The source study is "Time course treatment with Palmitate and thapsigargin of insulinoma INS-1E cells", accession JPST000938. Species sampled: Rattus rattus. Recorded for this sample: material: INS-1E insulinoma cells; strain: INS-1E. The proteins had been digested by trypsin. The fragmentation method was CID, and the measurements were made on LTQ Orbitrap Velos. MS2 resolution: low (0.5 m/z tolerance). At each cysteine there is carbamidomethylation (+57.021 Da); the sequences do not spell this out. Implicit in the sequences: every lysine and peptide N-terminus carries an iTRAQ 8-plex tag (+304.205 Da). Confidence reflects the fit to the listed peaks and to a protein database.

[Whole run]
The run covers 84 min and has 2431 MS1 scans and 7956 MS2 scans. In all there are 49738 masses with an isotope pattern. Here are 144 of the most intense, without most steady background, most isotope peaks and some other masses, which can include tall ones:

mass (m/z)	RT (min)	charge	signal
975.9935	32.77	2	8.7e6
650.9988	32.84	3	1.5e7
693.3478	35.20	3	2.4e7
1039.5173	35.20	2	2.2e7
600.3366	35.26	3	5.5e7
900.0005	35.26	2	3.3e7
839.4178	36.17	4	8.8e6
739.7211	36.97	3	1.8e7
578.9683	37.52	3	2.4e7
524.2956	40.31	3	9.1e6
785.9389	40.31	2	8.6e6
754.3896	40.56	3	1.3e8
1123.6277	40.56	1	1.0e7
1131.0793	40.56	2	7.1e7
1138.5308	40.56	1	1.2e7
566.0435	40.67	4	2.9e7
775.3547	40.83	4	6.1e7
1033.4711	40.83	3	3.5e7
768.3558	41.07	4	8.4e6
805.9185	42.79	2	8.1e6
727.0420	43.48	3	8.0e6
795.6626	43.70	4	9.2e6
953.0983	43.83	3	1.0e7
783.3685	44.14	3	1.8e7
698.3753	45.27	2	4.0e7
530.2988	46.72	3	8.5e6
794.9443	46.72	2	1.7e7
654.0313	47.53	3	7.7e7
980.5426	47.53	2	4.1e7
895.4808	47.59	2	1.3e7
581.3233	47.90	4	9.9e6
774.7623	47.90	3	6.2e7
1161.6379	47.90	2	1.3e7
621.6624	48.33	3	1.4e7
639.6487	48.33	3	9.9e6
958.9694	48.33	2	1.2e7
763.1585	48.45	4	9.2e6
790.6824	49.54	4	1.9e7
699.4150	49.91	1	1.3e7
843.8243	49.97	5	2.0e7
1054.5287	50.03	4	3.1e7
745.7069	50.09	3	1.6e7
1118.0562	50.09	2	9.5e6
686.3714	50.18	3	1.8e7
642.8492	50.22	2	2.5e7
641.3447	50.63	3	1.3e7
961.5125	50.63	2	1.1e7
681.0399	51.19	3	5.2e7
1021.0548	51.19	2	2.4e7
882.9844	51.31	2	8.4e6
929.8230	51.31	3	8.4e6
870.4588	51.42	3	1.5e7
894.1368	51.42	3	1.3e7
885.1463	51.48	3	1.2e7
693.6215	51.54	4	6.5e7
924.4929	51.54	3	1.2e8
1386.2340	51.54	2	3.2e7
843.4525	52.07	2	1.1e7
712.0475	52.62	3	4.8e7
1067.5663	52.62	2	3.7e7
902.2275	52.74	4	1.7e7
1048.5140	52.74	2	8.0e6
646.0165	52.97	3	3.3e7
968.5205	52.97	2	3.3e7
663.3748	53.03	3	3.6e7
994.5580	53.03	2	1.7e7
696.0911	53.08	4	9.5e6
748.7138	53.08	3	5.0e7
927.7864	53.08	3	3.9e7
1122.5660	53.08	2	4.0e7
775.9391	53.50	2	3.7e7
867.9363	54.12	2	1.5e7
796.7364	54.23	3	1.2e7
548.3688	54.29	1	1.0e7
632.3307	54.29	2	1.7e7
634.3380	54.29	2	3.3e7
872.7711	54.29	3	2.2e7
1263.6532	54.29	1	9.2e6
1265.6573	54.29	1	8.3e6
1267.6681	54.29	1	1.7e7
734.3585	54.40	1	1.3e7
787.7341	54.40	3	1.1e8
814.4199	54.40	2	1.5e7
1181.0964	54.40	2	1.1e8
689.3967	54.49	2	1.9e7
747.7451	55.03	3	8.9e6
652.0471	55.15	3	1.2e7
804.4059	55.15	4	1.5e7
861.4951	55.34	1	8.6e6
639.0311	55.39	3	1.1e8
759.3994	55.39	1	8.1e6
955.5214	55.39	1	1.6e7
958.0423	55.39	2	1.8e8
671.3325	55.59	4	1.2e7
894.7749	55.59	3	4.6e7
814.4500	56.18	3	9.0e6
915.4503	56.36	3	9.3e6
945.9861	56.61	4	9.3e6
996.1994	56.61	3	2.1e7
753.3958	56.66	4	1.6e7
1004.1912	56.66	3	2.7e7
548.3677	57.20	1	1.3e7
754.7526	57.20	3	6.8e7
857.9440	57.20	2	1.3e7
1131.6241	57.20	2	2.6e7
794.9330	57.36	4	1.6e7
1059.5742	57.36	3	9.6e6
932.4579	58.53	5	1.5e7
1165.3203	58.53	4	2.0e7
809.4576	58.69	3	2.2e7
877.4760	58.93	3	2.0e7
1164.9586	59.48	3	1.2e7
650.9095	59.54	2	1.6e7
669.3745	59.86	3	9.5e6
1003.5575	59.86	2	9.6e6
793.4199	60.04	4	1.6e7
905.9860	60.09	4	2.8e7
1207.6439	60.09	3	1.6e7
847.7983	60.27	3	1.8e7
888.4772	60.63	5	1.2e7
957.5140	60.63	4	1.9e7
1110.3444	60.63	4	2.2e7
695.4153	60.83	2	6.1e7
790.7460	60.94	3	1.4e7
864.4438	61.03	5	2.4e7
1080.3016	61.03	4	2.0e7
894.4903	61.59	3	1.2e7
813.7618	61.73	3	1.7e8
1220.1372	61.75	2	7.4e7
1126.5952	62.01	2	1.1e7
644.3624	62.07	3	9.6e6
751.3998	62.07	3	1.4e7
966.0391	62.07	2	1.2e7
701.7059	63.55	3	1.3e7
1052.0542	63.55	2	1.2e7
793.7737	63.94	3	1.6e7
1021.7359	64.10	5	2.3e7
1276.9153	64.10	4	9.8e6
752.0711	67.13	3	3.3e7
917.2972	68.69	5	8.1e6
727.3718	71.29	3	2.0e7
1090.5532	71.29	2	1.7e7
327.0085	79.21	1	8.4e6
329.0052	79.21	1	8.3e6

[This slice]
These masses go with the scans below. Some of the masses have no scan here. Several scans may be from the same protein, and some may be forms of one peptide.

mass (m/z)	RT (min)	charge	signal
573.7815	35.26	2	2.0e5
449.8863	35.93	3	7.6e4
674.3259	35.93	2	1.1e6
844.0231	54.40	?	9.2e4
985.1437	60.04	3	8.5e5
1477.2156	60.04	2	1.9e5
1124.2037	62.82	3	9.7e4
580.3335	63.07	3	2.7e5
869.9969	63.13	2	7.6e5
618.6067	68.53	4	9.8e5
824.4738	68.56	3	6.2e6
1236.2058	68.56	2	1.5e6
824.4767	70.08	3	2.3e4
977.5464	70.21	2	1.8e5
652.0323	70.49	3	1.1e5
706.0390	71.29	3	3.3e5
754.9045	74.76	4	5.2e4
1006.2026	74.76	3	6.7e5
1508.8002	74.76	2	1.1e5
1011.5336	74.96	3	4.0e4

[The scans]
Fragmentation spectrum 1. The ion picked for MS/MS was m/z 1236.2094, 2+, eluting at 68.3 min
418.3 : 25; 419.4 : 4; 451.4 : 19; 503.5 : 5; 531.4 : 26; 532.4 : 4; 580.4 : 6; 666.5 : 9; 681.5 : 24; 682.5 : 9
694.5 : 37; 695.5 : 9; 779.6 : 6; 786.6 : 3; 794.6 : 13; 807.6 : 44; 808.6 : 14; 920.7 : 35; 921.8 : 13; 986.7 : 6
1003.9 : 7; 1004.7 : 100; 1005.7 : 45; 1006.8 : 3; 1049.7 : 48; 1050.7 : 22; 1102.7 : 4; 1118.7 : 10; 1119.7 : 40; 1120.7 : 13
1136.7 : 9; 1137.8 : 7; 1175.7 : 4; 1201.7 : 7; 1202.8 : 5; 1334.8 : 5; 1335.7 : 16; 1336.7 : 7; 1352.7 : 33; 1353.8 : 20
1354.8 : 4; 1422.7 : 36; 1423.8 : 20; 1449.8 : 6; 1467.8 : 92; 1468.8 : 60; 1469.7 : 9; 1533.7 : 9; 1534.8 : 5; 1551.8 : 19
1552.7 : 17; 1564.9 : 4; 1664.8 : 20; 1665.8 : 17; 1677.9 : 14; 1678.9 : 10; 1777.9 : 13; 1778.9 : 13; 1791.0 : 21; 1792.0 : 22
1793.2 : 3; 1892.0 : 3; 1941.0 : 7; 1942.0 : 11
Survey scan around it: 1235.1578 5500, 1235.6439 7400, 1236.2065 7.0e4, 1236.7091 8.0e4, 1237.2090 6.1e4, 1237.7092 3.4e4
Peak labels: 451.4 y1 | 580.4 y2 | 681.5 y3 | 794.6 y4 | 1004.7 y6 | 1119.7 y7 | 1335.7 y9 | 1422.7 y10 | 1551.8 y11 | 1664.8 y12 | 1777.9 y13 | 1941.0 y14 | 418.3 b1 | 531.4 b2 | 694.5 b3 | 807.6 b4 | 920.7 b5 | 1049.7 b6 | 1136.7 b7 | 1352.7 b9 | 1467.8 b10 | 1564.9 b11 | 1677.9 b12 | 1791.0 b13 | 1892.0 b14 | 986.7 y6-H2O | 1102.7 y7-NH3 | 1533.7 y11-H2O | 1118.7 b7-H2O | 1334.8 b9-H2O | 1449.8 b10-H2O | 503.5 a2 | 666.5 a3 | 779.6 a4 | 419.4 b1 iso1 | 532.4 b2 iso1 | 682.5 y3 iso1 | 695.5 b3 iso1 | 808.6 b4 iso1 | 921.8 b5 iso1 | 1005.7 y6 iso1 | 1050.7 b6 iso1 | 1120.7 y7 iso1 | 1137.8 b7 iso1 | 1336.7 y9 iso1 | 1353.8 b9 iso1 | 1423.8 y10 iso1 | 1468.8 b10 iso1 | 1552.7 y11 iso1 | 1665.8 y12 iso1 | 1678.9 b12 iso1 | 1778.9 y13 iso1 | 1792.0 b13 iso1
Likeliest peptide: LLYLLESTDDPIITEK
Posterior probability: 99%
Protein: Armadillo repeat-containing protein 10 (Armc10, B1WBW4, Rattus norvegicus)

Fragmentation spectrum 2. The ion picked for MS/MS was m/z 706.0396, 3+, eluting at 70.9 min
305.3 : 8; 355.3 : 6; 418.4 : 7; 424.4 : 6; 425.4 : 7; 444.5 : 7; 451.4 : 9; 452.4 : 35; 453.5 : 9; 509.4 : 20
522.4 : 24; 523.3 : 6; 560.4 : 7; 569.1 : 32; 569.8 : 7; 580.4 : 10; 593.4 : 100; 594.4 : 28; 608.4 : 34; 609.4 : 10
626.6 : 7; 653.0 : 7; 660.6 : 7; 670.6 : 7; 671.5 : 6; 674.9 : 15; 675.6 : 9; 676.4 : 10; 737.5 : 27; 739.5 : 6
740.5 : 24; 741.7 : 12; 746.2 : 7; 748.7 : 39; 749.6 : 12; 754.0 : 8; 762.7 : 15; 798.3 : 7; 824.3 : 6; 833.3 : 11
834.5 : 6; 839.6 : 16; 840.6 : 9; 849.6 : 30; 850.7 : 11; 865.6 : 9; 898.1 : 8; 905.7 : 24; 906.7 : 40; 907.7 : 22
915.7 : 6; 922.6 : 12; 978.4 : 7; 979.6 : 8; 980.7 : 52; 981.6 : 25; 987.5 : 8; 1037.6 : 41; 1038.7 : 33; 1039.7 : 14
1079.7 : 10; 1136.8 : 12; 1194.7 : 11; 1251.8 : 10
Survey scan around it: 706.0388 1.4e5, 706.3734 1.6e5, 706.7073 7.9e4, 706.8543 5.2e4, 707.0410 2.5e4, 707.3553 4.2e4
Peak labels: 922.6 y8 | 1037.6 y9 | 1136.8 y10 | 569.1 y10^2 | 1251.8 y11 | 626.6 y11^2 | 833.3 y15^2 | 452.4 b1 | 509.4 b2 | 608.4 b3 | 737.5 b4 | 865.6 b5 | 980.7 b6 | 1079.7 b7 | 1194.7 b8 | 424.4 a1 | 580.4 a3 | 453.5 b1 iso1 | 609.4 b3 iso1 | 981.6 b6 iso1 | 1038.7 y9 iso1
Likeliest peptide: FGVEQDVDMVFASVIR
Posterior probability: 99%
Protein: a variant or close relative of Pyruvate kinase PKM (Pkm, P11980, Rattus norvegicus)

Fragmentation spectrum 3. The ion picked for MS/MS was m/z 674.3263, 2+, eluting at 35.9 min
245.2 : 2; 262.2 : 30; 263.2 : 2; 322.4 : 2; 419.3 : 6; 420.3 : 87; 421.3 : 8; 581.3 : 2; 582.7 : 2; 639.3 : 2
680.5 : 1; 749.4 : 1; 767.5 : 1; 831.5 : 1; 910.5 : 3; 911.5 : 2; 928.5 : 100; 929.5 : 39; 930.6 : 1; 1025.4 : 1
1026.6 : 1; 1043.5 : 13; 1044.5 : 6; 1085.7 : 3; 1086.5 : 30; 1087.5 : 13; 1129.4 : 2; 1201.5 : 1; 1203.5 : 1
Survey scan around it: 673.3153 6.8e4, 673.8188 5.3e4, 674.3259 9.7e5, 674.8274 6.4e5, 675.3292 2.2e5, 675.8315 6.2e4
Peak labels: 262.2 y2 | 928.5 y8 | 420.3 b1 | 767.5 b4 | 1086.5 b7 | 910.5 y8-H2O | 749.4 b4-H2O | 421.3 b1 iso1 | 929.5 y8 iso1 | 1087.5 b7 iso1
Likeliest peptide: DPYSFGDSR
Posterior probability: 99%
Protein: Nuclear receptor coactivator 5 (Ncoa5, A0A8I6AHM9, Rattus norvegicus)

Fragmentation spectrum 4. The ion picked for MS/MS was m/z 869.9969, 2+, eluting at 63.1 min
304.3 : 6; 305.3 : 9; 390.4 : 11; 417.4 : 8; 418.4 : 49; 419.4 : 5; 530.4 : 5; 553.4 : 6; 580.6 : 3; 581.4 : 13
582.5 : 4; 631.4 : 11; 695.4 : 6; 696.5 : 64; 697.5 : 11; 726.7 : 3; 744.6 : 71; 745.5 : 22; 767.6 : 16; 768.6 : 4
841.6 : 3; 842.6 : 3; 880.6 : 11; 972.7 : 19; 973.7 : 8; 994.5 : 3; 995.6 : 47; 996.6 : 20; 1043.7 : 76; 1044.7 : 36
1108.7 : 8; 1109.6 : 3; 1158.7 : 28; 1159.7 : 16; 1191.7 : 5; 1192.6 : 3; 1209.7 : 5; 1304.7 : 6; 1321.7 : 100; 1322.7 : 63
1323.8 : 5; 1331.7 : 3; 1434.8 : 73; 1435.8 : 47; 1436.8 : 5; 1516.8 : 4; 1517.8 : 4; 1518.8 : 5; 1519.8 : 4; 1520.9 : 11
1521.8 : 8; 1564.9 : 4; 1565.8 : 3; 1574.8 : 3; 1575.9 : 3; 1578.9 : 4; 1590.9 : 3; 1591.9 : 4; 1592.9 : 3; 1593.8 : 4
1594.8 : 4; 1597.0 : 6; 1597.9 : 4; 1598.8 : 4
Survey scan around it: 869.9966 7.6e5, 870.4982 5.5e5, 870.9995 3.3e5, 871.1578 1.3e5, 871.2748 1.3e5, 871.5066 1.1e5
Peak labels: 304.3 y2 | 417.4 y3 | 530.4 y4 | 631.4 y5 | 744.6 y6 | 972.7 y8 | 1043.7 y9 | 1158.7 y10 | 1321.7 y11 | 418.4 b1 | 581.4 b2 | 696.5 b3 | 767.6 b4 | 880.6 b5 | 995.6 b6 | 1108.7 b7 | 1209.7 b8 | 1564.9 b11 | 841.6 y7-H2O | 842.6 y7-NH3 | 1191.7 b8-H2O | 390.4 a1 | 553.4 a2 | 419.4 b1 iso1 | 582.5 b2 iso1 | 697.5 b3 iso1 | 745.5 y6 iso1 | 768.6 b4 iso1 | 973.7 y8 iso1 | 996.6 b6 iso1 | 1044.7 y9 iso1 | 1109.6 b7 iso1 | 1159.7 y10 iso1 | 1192.6 b8-H2O iso1 | 1565.8 b11 iso1
Likeliest peptide: IYDALDITLIER
Posterior probability: 99%
Protein: Arginine--tRNA ligase, cytoplasmic (Rars1, P40329, Rattus norvegicus)

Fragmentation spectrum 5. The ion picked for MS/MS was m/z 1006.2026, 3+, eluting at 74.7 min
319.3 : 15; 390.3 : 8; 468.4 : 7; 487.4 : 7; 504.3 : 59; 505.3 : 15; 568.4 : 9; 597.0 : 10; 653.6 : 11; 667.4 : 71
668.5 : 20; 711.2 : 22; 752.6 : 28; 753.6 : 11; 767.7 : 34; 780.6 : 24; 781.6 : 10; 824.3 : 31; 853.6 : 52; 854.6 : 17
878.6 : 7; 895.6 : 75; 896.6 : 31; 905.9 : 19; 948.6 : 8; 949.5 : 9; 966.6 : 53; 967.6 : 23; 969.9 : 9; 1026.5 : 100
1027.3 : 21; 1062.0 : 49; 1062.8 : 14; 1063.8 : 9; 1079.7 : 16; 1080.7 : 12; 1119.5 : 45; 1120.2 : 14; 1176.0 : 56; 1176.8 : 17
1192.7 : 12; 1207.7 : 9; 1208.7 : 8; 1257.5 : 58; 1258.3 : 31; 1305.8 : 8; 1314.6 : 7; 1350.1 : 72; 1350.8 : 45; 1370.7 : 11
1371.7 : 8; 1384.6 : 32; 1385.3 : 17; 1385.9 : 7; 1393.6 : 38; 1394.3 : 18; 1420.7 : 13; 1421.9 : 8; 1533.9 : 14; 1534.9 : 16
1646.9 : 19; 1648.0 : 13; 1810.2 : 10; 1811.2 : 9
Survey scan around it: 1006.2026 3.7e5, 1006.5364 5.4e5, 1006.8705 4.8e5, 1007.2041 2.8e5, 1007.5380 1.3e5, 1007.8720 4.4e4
Peak labels: 319.3 y3 | 390.3 y4 | 504.3 y5 | 667.4 y6 | 780.6 y7 | 895.6 y8 | 966.6 y9 | 1079.7 y10 | 1207.7 y11 | 1370.7 y12 | 468.4 b1 | 752.6 b4 | 853.6 b5 | 1192.7 b8 | 597.0 b8^2 | 1420.7 b10 | 711.2 b10^2 | 1533.9 b11 | 767.7 b11^2 | 1646.9 b12 | 824.3 b12^2 | 1810.2 b13 | 905.9 b13^2 | 969.9 b14^2 | 1026.5 b15^2 | 1062.0 b16^2 | 1119.5 b17^2 | 1176.0 b18^2 | 1257.5 b19^2 | 1314.6 b20^2 | 1350.1 b21^2 | 1393.6 b22^2 | 487.4 y5-NH3 | 878.6 y8-NH3 | 948.6 y9-H2O | 949.5 y9-NH3 | 1384.6 b22-H2O^2 | 653.6 b3 or b9^2 | 505.3 y5 iso1 | 668.5 y6 iso1 | 753.6 b4 iso1 | 781.6 y7 iso1 | 854.6 b5 iso1 | 896.6 y8 iso1 | 967.6 y9 iso1 | 1080.7 y10 iso1 | 1208.7 y11 iso1 | 1371.7 y12 iso1 | 1534.9 b11 iso1 | 1648.0 b12 iso1 | 1811.2 b13 iso1
Likeliest peptide: YGQVTPLEIDILYQLADLYNASGR
Posterior probability: 99%
Protein: Solute carrier family 25 member 12 (Slc25a12, A0A8W1B2M1, Rattus norvegicus)

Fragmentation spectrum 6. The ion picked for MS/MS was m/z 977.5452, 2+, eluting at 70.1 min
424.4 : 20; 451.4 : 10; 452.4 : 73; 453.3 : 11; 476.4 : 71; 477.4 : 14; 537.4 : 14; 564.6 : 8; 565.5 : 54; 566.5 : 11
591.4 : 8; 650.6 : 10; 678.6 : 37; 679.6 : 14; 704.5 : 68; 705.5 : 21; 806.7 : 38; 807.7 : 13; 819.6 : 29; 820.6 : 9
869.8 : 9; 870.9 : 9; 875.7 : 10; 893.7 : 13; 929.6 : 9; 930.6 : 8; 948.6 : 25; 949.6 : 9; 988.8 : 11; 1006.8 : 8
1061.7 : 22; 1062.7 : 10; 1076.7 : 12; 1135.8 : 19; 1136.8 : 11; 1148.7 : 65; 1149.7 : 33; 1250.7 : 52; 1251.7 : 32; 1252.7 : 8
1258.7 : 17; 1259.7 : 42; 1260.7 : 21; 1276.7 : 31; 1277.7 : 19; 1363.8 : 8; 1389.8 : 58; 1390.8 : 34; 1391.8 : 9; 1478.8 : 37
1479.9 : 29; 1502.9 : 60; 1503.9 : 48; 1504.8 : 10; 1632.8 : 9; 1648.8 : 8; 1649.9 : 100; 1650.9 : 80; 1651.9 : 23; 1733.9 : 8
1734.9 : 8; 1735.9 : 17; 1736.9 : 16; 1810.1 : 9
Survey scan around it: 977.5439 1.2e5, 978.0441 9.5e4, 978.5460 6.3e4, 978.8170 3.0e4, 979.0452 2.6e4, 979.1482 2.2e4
Peak labels: 476.4 y4 | 591.4 y5 | 704.5 y6 | 819.6 y7 | 948.6 y8 | 1061.7 y9 | 1148.7 y10 | 1276.7 y11 | 1389.8 y12 | 1502.9 y13 | 452.4 b1 | 565.5 b2 | 678.6 b3 | 806.7 b4 | 893.7 b5 | 1006.8 b6 | 1135.8 b7 | 1250.7 b8 | 1363.8 b9 | 1478.8 b10 | 1258.7 y11-H2O | 1259.7 y11-NH3 | 875.7 b5-H2O | 988.8 b6-H2O | 1648.8 b12-H2O | 1649.9 b12-NH3 | 424.4 a1 | 537.4 a2 | 650.6 a3 | 453.3 b1 iso1 | 477.4 y4 iso1 | 566.5 b2 iso1 | 679.6 b3 iso1 | 705.5 y6 iso1 | 807.7 b4 iso1 | 820.6 y7 iso1 | 949.6 y8 iso1 | 1062.7 y9 iso1 | 1136.8 b7 iso1 | 1149.7 y10 iso1 | 1251.7 b8 iso1 | 1260.7 y11-NH3 iso1 | 1277.7 y11 iso1 | 1390.8 y12 iso1 | 1479.9 b10 iso1 | 1503.9 y13 iso1 | 1650.9 b12-NH3 iso1
Likeliest peptide: FLLQSLEDLDTSLR
Posterior probability: 99%
Protein: Cryptochrome-2 (Cry2, Q923I8, Rattus norvegicus)

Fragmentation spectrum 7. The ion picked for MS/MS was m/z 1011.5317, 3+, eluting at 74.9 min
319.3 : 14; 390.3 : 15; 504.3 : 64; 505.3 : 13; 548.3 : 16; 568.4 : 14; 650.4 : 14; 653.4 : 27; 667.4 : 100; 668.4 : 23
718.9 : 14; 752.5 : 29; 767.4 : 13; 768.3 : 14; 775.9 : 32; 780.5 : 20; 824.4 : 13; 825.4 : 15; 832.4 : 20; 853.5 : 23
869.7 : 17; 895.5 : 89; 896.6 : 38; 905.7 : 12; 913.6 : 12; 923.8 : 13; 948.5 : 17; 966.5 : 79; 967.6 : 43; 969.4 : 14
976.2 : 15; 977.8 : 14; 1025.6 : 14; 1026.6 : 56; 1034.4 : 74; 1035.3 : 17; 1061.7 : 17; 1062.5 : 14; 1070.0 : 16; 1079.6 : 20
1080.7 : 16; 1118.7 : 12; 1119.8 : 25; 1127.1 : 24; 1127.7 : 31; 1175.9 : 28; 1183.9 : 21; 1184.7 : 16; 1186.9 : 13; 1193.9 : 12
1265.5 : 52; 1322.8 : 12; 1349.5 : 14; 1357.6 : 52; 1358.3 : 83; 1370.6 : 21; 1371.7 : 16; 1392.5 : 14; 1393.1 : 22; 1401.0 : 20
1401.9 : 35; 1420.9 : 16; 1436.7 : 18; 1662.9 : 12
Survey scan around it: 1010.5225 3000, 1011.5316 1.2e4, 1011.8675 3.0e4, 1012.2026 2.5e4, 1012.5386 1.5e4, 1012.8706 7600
Peak labels: 319.3 y3 | 390.3 y4 | 504.3 y5 | 667.4 y6 | 780.5 y7 | 895.5 y8 | 1370.6 y12 | 653.4 b3 | 752.5 b4 | 853.5 b5 | 1662.9 b12 | 832.4 b12^2 | 1070.0 b16^2 | 1127.1 b17^2 | 1183.9 b18^2 | 1265.5 b19^2 | 1357.6 b21^2 | 650.4 y6-NH3 | 1392.5 b22-H2O^2 | 1420.9 b23-H2O^2 | 966.5 y9 or b6 | 977.8 y17^2 or b14^2 | 1034.4 y18^2 or b15^2 | 1061.7 b7-H2O or y10-H2O | 1079.6 y10 or b7 | 505.3 y5 iso1 | 668.4 y6 iso1 | 896.6 y8 iso1 | 1371.7 y12 iso1
Likeliest peptide: YGQVTP(ox)LEIDILYQLADLYNASGR
Posterior probability: 35%
Protein: Solute carrier family 25 member 12 (Slc25a12, A0A8W1B2M1, Rattus norvegicus), if the peptide is right

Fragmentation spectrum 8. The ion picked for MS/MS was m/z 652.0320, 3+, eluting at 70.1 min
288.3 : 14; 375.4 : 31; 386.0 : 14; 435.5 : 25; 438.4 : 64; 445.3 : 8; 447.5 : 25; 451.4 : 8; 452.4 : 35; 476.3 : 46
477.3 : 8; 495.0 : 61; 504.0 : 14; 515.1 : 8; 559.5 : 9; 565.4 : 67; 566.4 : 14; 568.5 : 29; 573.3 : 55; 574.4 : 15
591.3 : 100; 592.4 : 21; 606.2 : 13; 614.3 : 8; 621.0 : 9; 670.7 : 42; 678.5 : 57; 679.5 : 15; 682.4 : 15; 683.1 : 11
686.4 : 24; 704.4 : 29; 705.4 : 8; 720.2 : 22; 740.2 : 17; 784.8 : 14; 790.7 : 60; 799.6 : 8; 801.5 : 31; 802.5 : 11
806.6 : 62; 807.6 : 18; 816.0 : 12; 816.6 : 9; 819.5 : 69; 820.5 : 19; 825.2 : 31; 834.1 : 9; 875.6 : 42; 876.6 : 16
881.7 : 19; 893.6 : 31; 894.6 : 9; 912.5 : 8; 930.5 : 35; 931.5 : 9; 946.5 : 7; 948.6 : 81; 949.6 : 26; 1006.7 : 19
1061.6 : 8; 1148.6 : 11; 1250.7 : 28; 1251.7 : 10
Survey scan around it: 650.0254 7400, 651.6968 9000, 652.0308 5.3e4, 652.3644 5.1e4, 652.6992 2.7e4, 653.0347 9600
The same neutral mass as scan 6, at another charge and at about the same time. Shared peaks include that scan's b8, y4, y5, y6, y7, y8, y9 and y10.
Peak labels: 288.3 y2 | 375.4 y3 | 476.3 y4 | 591.3 y5 | 704.4 y6 | 819.5 y7 | 948.6 y8 | 1061.6 y9 | 1148.6 y10 | 452.4 b1 | 565.4 b2 | 678.5 b3 | 806.6 b4 | 893.6 b5 | 447.5 b5^2 | 1006.7 b6 | 504.0 b6^2 | 568.5 b7^2 | 1250.7 b8 | 682.4 b9^2 | 740.2 b10^2 | 790.7 b11^2 | 834.1 b12^2 | 875.6 b5-H2O | 559.5 b7-H2O^2 | 825.2 b12-H2O^2 | 881.7 b13-H2O^2 | 686.4 y12-H2O^2 or y6-H2O | 477.3 y4 iso1 | 566.4 b2 iso1 | 592.4 y5 iso1 | 679.5 b3 iso1 | 705.4 y6 iso1 | 807.6 b4 iso1 | 820.5 y7 iso1 | 876.6 b5-H2O iso1 | 894.6 b5 iso1 | 949.6 y8 iso1 | 1251.7 b8 iso1
Likeliest peptide: FLLQSLEDLDTSLR
Posterior probability: 99%
Protein: Cryptochrome-2 (Cry2, Q923I8, Rattus norvegicus)

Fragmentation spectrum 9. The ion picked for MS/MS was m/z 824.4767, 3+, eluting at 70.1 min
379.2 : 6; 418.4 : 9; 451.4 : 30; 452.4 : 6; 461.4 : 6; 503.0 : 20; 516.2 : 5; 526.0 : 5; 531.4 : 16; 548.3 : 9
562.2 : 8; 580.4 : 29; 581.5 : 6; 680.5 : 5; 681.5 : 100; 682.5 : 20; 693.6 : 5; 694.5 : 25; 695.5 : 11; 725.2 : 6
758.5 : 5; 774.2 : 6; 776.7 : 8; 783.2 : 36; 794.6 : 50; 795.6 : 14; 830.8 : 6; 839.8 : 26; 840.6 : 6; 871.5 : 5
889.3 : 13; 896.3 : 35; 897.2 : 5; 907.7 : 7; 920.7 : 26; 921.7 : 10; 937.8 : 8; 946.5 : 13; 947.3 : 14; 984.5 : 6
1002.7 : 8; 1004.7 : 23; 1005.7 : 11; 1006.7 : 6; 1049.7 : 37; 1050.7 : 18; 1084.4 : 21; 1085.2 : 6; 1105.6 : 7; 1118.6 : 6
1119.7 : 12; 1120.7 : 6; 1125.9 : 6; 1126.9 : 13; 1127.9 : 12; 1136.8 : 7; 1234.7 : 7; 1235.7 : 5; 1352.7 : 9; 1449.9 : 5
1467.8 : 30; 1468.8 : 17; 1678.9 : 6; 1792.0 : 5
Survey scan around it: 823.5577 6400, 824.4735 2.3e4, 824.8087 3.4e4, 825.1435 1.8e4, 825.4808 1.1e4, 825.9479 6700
Same neutral mass as scan 1, in a different charge state, but 2 min later. The peaks in common include scan 1's b9, b10, y1, y2, y3, y4, y6 and y7.
Peak labels: 451.4 y1 | 580.4 y2 | 681.5 y3 | 794.6 y4 | 907.7 y5 | 1004.7 y6 | 503.0 y6^2 | 1119.7 y7 | 1234.7 y8 | 776.7 y11^2 | 889.3 y13^2 | 418.4 b1 | 531.4 b2 | 694.5 b3 | 920.7 b5 | 1049.7 b6 | 1136.8 b7 | 1352.7 b9 | 1467.8 b10 | 783.2 b11^2 | 839.8 b12^2 | 896.3 b13^2 | 946.5 b14^2 | 1449.9 b10-H2O | 774.2 b11-H2O^2 | 937.8 b14-H2O^2 | 452.4 y1 iso1 | 581.5 y2 iso1 | 682.5 y3 iso1 | 695.5 b3 iso1 | 795.6 y4 iso1 | 921.7 b5 iso1 | 1005.7 y6 iso1 | 1050.7 b6 iso1 | 1120.7 y7 iso1 | 1235.7 y8 iso1 | 1468.8 b10 iso1
Likeliest peptide: LLYLLESTDDPIITEK
Posterior probability: 99%
Protein: Armadillo repeat-containing protein 10 (Armc10, B1WBW4, Rattus norvegicus)

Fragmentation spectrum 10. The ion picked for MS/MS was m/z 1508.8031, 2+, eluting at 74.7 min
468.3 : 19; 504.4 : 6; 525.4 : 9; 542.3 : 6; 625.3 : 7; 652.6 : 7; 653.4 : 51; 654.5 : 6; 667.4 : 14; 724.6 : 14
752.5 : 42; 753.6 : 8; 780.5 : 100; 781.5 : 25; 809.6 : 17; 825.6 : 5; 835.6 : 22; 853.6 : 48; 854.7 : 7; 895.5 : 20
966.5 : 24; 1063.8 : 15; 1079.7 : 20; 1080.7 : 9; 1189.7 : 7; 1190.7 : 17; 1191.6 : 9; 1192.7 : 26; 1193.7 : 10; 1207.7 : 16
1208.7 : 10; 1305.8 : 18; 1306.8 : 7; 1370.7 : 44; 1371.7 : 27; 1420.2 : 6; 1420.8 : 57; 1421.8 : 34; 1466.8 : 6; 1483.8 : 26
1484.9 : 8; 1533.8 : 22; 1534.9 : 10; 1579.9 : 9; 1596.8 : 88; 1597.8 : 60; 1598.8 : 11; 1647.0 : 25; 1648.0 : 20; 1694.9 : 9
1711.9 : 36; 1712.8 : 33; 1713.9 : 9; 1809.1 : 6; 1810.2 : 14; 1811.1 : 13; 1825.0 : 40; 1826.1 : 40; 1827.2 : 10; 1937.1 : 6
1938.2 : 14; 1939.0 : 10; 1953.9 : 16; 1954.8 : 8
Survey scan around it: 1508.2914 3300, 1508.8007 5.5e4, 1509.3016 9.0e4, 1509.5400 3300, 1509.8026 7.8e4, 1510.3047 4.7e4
The same neutral mass as scan 5, at another charge and at about the same time. Recurring here: scan 5's y5, y6, y7, y8, y9, y10, y11 and y12.
Peak labels: 504.4 y5 | 667.4 y6 | 780.5 y7 | 895.5 y8 | 966.5 y9 | 1079.7 y10 | 1207.7 y11 | 1370.7 y12 | 1483.8 y13 | 1596.8 y14 | 1711.9 y15 | 1825.0 y16 | 1953.9 y17 | 468.3 b1 | 525.4 b2 | 653.4 b3 | 752.5 b4 | 853.6 b5 | 1063.8 b7 | 1192.7 b8 | 1305.8 b9 | 1420.8 b10 | 1533.8 b11 | 1647.0 b12 | 1810.2 b13 | 1938.2 b14 | 1189.7 y11-H2O | 1190.7 y11-NH3 | 1466.8 y13-NH3 | 1579.9 y14-NH3 | 1694.9 y15-NH3 | 1937.1 y17-NH3 | 835.6 b5-H2O | 625.3 a3 | 724.6 a4 | 825.6 a5 | 654.5 b3 iso1 | 753.6 b4 iso1 | 781.5 y7 iso1 | 854.7 b5 iso1 | 1080.7 y10 iso1 | 1191.6 y11-NH3 iso1 | 1193.7 b8 iso1 | 1208.7 y11 iso1 | 1306.8 b9 iso1 | 1371.7 y12 iso1 | 1421.8 b10 iso1 | 1484.9 y13 iso1 | 1534.9 b11 iso1 | 1597.8 y14 iso1 | 1648.0 b12 iso1 | 1712.8 y15 iso1 | 1811.1 b13 iso1 | 1826.1 y16 iso1 | 1939.0 b14 iso1 | 1954.8 y17 iso1
Likeliest peptide: YGQVTPLEIDILYQLADLYNASGR
Posterior probability: 99%
Protein: Solute carrier family 25 member 12 (Slc25a12, A0A8W1B2M1, Rattus norvegicus)

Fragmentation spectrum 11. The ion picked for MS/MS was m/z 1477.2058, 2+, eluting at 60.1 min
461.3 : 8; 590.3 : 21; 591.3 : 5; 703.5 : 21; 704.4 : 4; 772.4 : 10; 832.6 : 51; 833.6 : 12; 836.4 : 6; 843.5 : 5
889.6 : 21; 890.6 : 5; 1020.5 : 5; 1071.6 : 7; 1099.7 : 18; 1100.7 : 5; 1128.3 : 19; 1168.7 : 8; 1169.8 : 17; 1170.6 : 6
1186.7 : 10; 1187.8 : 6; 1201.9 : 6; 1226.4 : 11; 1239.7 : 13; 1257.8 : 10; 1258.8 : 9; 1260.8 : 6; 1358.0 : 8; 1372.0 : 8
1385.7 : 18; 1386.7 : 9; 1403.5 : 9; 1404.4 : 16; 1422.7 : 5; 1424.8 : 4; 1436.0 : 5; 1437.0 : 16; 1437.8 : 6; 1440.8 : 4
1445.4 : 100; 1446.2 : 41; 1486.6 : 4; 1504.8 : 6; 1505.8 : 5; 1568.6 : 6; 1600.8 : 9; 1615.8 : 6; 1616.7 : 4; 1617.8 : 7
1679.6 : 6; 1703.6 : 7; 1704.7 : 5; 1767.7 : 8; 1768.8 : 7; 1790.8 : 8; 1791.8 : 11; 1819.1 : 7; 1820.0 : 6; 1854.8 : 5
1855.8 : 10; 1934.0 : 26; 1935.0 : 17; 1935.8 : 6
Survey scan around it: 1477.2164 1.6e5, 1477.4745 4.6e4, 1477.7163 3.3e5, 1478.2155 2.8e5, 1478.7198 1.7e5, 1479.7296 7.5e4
Peak labels: 836.4 y7 | 1020.5 y9 | 1568.6 y13 | 1767.7 y15 | 1854.8 y16 | 461.3 b2 | 590.3 b3 | 703.5 b4 | 832.6 b5 | 889.6 b6 | 1099.7 b8 | 1186.7 b9 | 1257.8 b10 | 1385.7 b11 | 1600.8 b13 | 1819.1 b14 | 1934.0 b15 | 1128.3 b18^2 | 1168.7 b9-H2O | 1239.7 b10-H2O | 1071.6 a8 | 591.3 b3 iso1 | 704.4 b4 iso1 | 833.6 b5 iso1 | 890.6 b6 iso1 | 1100.7 b8 iso1 | 1187.8 b9 iso1 | 1258.8 b10 iso1 | 1386.7 b11 iso1 | 1768.8 y15 iso1 | 1820.0 b14 iso1 | 1935.0 b15 iso1
Likeliest peptide: GVEIEGPLSAQTNW(diox)DIAHM(ox)ISGFE
Posterior probability: 85%
Protein: Proteasome subunit beta type-4 (Psmb4, G3V8U9, Rattus norvegicus)

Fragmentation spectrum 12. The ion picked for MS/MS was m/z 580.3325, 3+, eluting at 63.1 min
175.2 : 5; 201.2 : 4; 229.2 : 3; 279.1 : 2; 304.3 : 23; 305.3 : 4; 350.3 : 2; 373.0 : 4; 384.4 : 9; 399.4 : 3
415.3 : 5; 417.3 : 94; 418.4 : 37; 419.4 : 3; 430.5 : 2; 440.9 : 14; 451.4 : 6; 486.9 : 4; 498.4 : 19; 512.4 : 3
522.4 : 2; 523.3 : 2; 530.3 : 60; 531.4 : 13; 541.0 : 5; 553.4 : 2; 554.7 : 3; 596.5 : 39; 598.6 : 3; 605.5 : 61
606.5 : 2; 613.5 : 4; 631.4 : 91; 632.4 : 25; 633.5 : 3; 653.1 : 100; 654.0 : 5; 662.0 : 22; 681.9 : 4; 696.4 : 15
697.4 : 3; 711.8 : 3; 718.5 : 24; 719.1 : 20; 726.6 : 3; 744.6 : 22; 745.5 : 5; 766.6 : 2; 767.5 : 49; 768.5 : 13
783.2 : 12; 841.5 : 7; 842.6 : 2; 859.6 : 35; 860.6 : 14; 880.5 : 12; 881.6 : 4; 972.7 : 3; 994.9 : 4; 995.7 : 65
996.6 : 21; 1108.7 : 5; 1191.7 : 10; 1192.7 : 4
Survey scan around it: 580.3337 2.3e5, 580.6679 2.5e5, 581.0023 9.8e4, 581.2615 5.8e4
Same neutral mass as scan 4, in a different charge state and at about the same time. The peaks in common include that scan's b6, b7, y2, y3, y4, y5, y6 and y8.
Peak labels: 175.2 y1 | 304.3 y2 | 417.3 y3 | 530.3 y4 | 631.4 y5 | 744.6 y6 | 373.0 y6^2 | 859.6 y7 | 430.5 y7^2 | 972.7 y8 | 486.9 y8^2 | 522.4 y9^2 | 696.4 b3 | 767.5 b4 | 384.4 b4^2 | 880.5 b5 | 440.9 b5^2 | 995.7 b6 | 498.4 b6^2 | 1108.7 b7 | 605.5 b8^2 | 718.5 b10^2 | 783.2 b11^2 | 399.4 y3-H2O | 512.4 y4-H2O | 613.5 y5-H2O | 841.5 y7-H2O | 1191.7 b8-H2O | 596.5 b8-H2O^2 | 653.1 b9-H2O^2 | 553.4 a2 | 531.4 y4 iso1 | 632.4 y5 iso1 | 697.4 b3 iso1 | 745.5 y6 iso1 | 768.5 b4 iso1 | 842.6 y7-H2O iso1 | 860.6 y7 iso1 | 881.6 b5 iso1 | 996.6 b6 iso1 | 1192.7 b8-H2O iso1
Likeliest peptide: IYDALDITLIER
Posterior probability: 99%
Protein: Arginine--tRNA ligase, cytoplasmic (Rars1, P40329, Rattus norvegicus)

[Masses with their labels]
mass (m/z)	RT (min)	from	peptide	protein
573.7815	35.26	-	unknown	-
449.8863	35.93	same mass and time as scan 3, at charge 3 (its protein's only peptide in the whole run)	DPYSFGDSR	Ncoa5 (rests on one peptide)
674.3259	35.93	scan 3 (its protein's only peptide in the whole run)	DPYSFGDSR	Ncoa5 (rests on one peptide)
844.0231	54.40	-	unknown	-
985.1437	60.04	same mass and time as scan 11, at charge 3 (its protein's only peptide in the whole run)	GVEIEGPLSAQTNW(diox)DIAHM(ox)ISGFE	Psmb4 (rests on one peptide)
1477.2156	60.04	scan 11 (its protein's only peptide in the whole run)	GVEIEGPLSAQTNW(diox)DIAHM(ox)ISGFE	Psmb4 (rests on one peptide)
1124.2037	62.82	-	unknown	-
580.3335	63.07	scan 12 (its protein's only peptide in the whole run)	IYDALDITLIER	Rars1 (rests on one peptide)
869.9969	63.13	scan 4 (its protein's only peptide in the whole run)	IYDALDITLIER	Rars1 (rests on one peptide)
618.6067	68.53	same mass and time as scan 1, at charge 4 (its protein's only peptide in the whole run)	LLYLLESTDDPIITEK	Armc10 (rests on one peptide)
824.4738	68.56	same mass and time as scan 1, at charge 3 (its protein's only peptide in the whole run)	LLYLLESTDDPIITEK	Armc10 (rests on one peptide)
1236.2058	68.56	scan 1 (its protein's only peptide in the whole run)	LLYLLESTDDPIITEK	Armc10 (rests on one peptide)
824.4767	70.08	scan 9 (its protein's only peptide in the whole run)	LLYLLESTDDPIITEK	Armc10 (rests on one peptide)
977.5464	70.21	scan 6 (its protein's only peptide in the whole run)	FLLQSLEDLDTSLR	Cry2 (rests on one peptide)
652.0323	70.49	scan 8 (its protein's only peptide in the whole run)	FLLQSLEDLDTSLR	Cry2 (rests on one peptide)
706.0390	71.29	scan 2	FGVEQDVDMVFASVIR	a variant or close relative of Pkm
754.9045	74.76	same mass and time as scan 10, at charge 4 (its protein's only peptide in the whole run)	YGQVTPLEIDILYQLADLYNASGR	Slc25a12 (rests on one peptide)
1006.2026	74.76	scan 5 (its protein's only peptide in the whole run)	YGQVTPLEIDILYQLADLYNASGR	Slc25a12 (rests on one peptide)
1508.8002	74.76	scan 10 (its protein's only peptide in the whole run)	YGQVTPLEIDILYQLADLYNASGR	Slc25a12 (rests on one peptide)
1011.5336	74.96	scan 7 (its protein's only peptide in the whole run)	YGQVTP(ox)LEIDILYQLADLYNASGR (only a guess)	Slc25a12, if the peptide is right (rests on one peptide)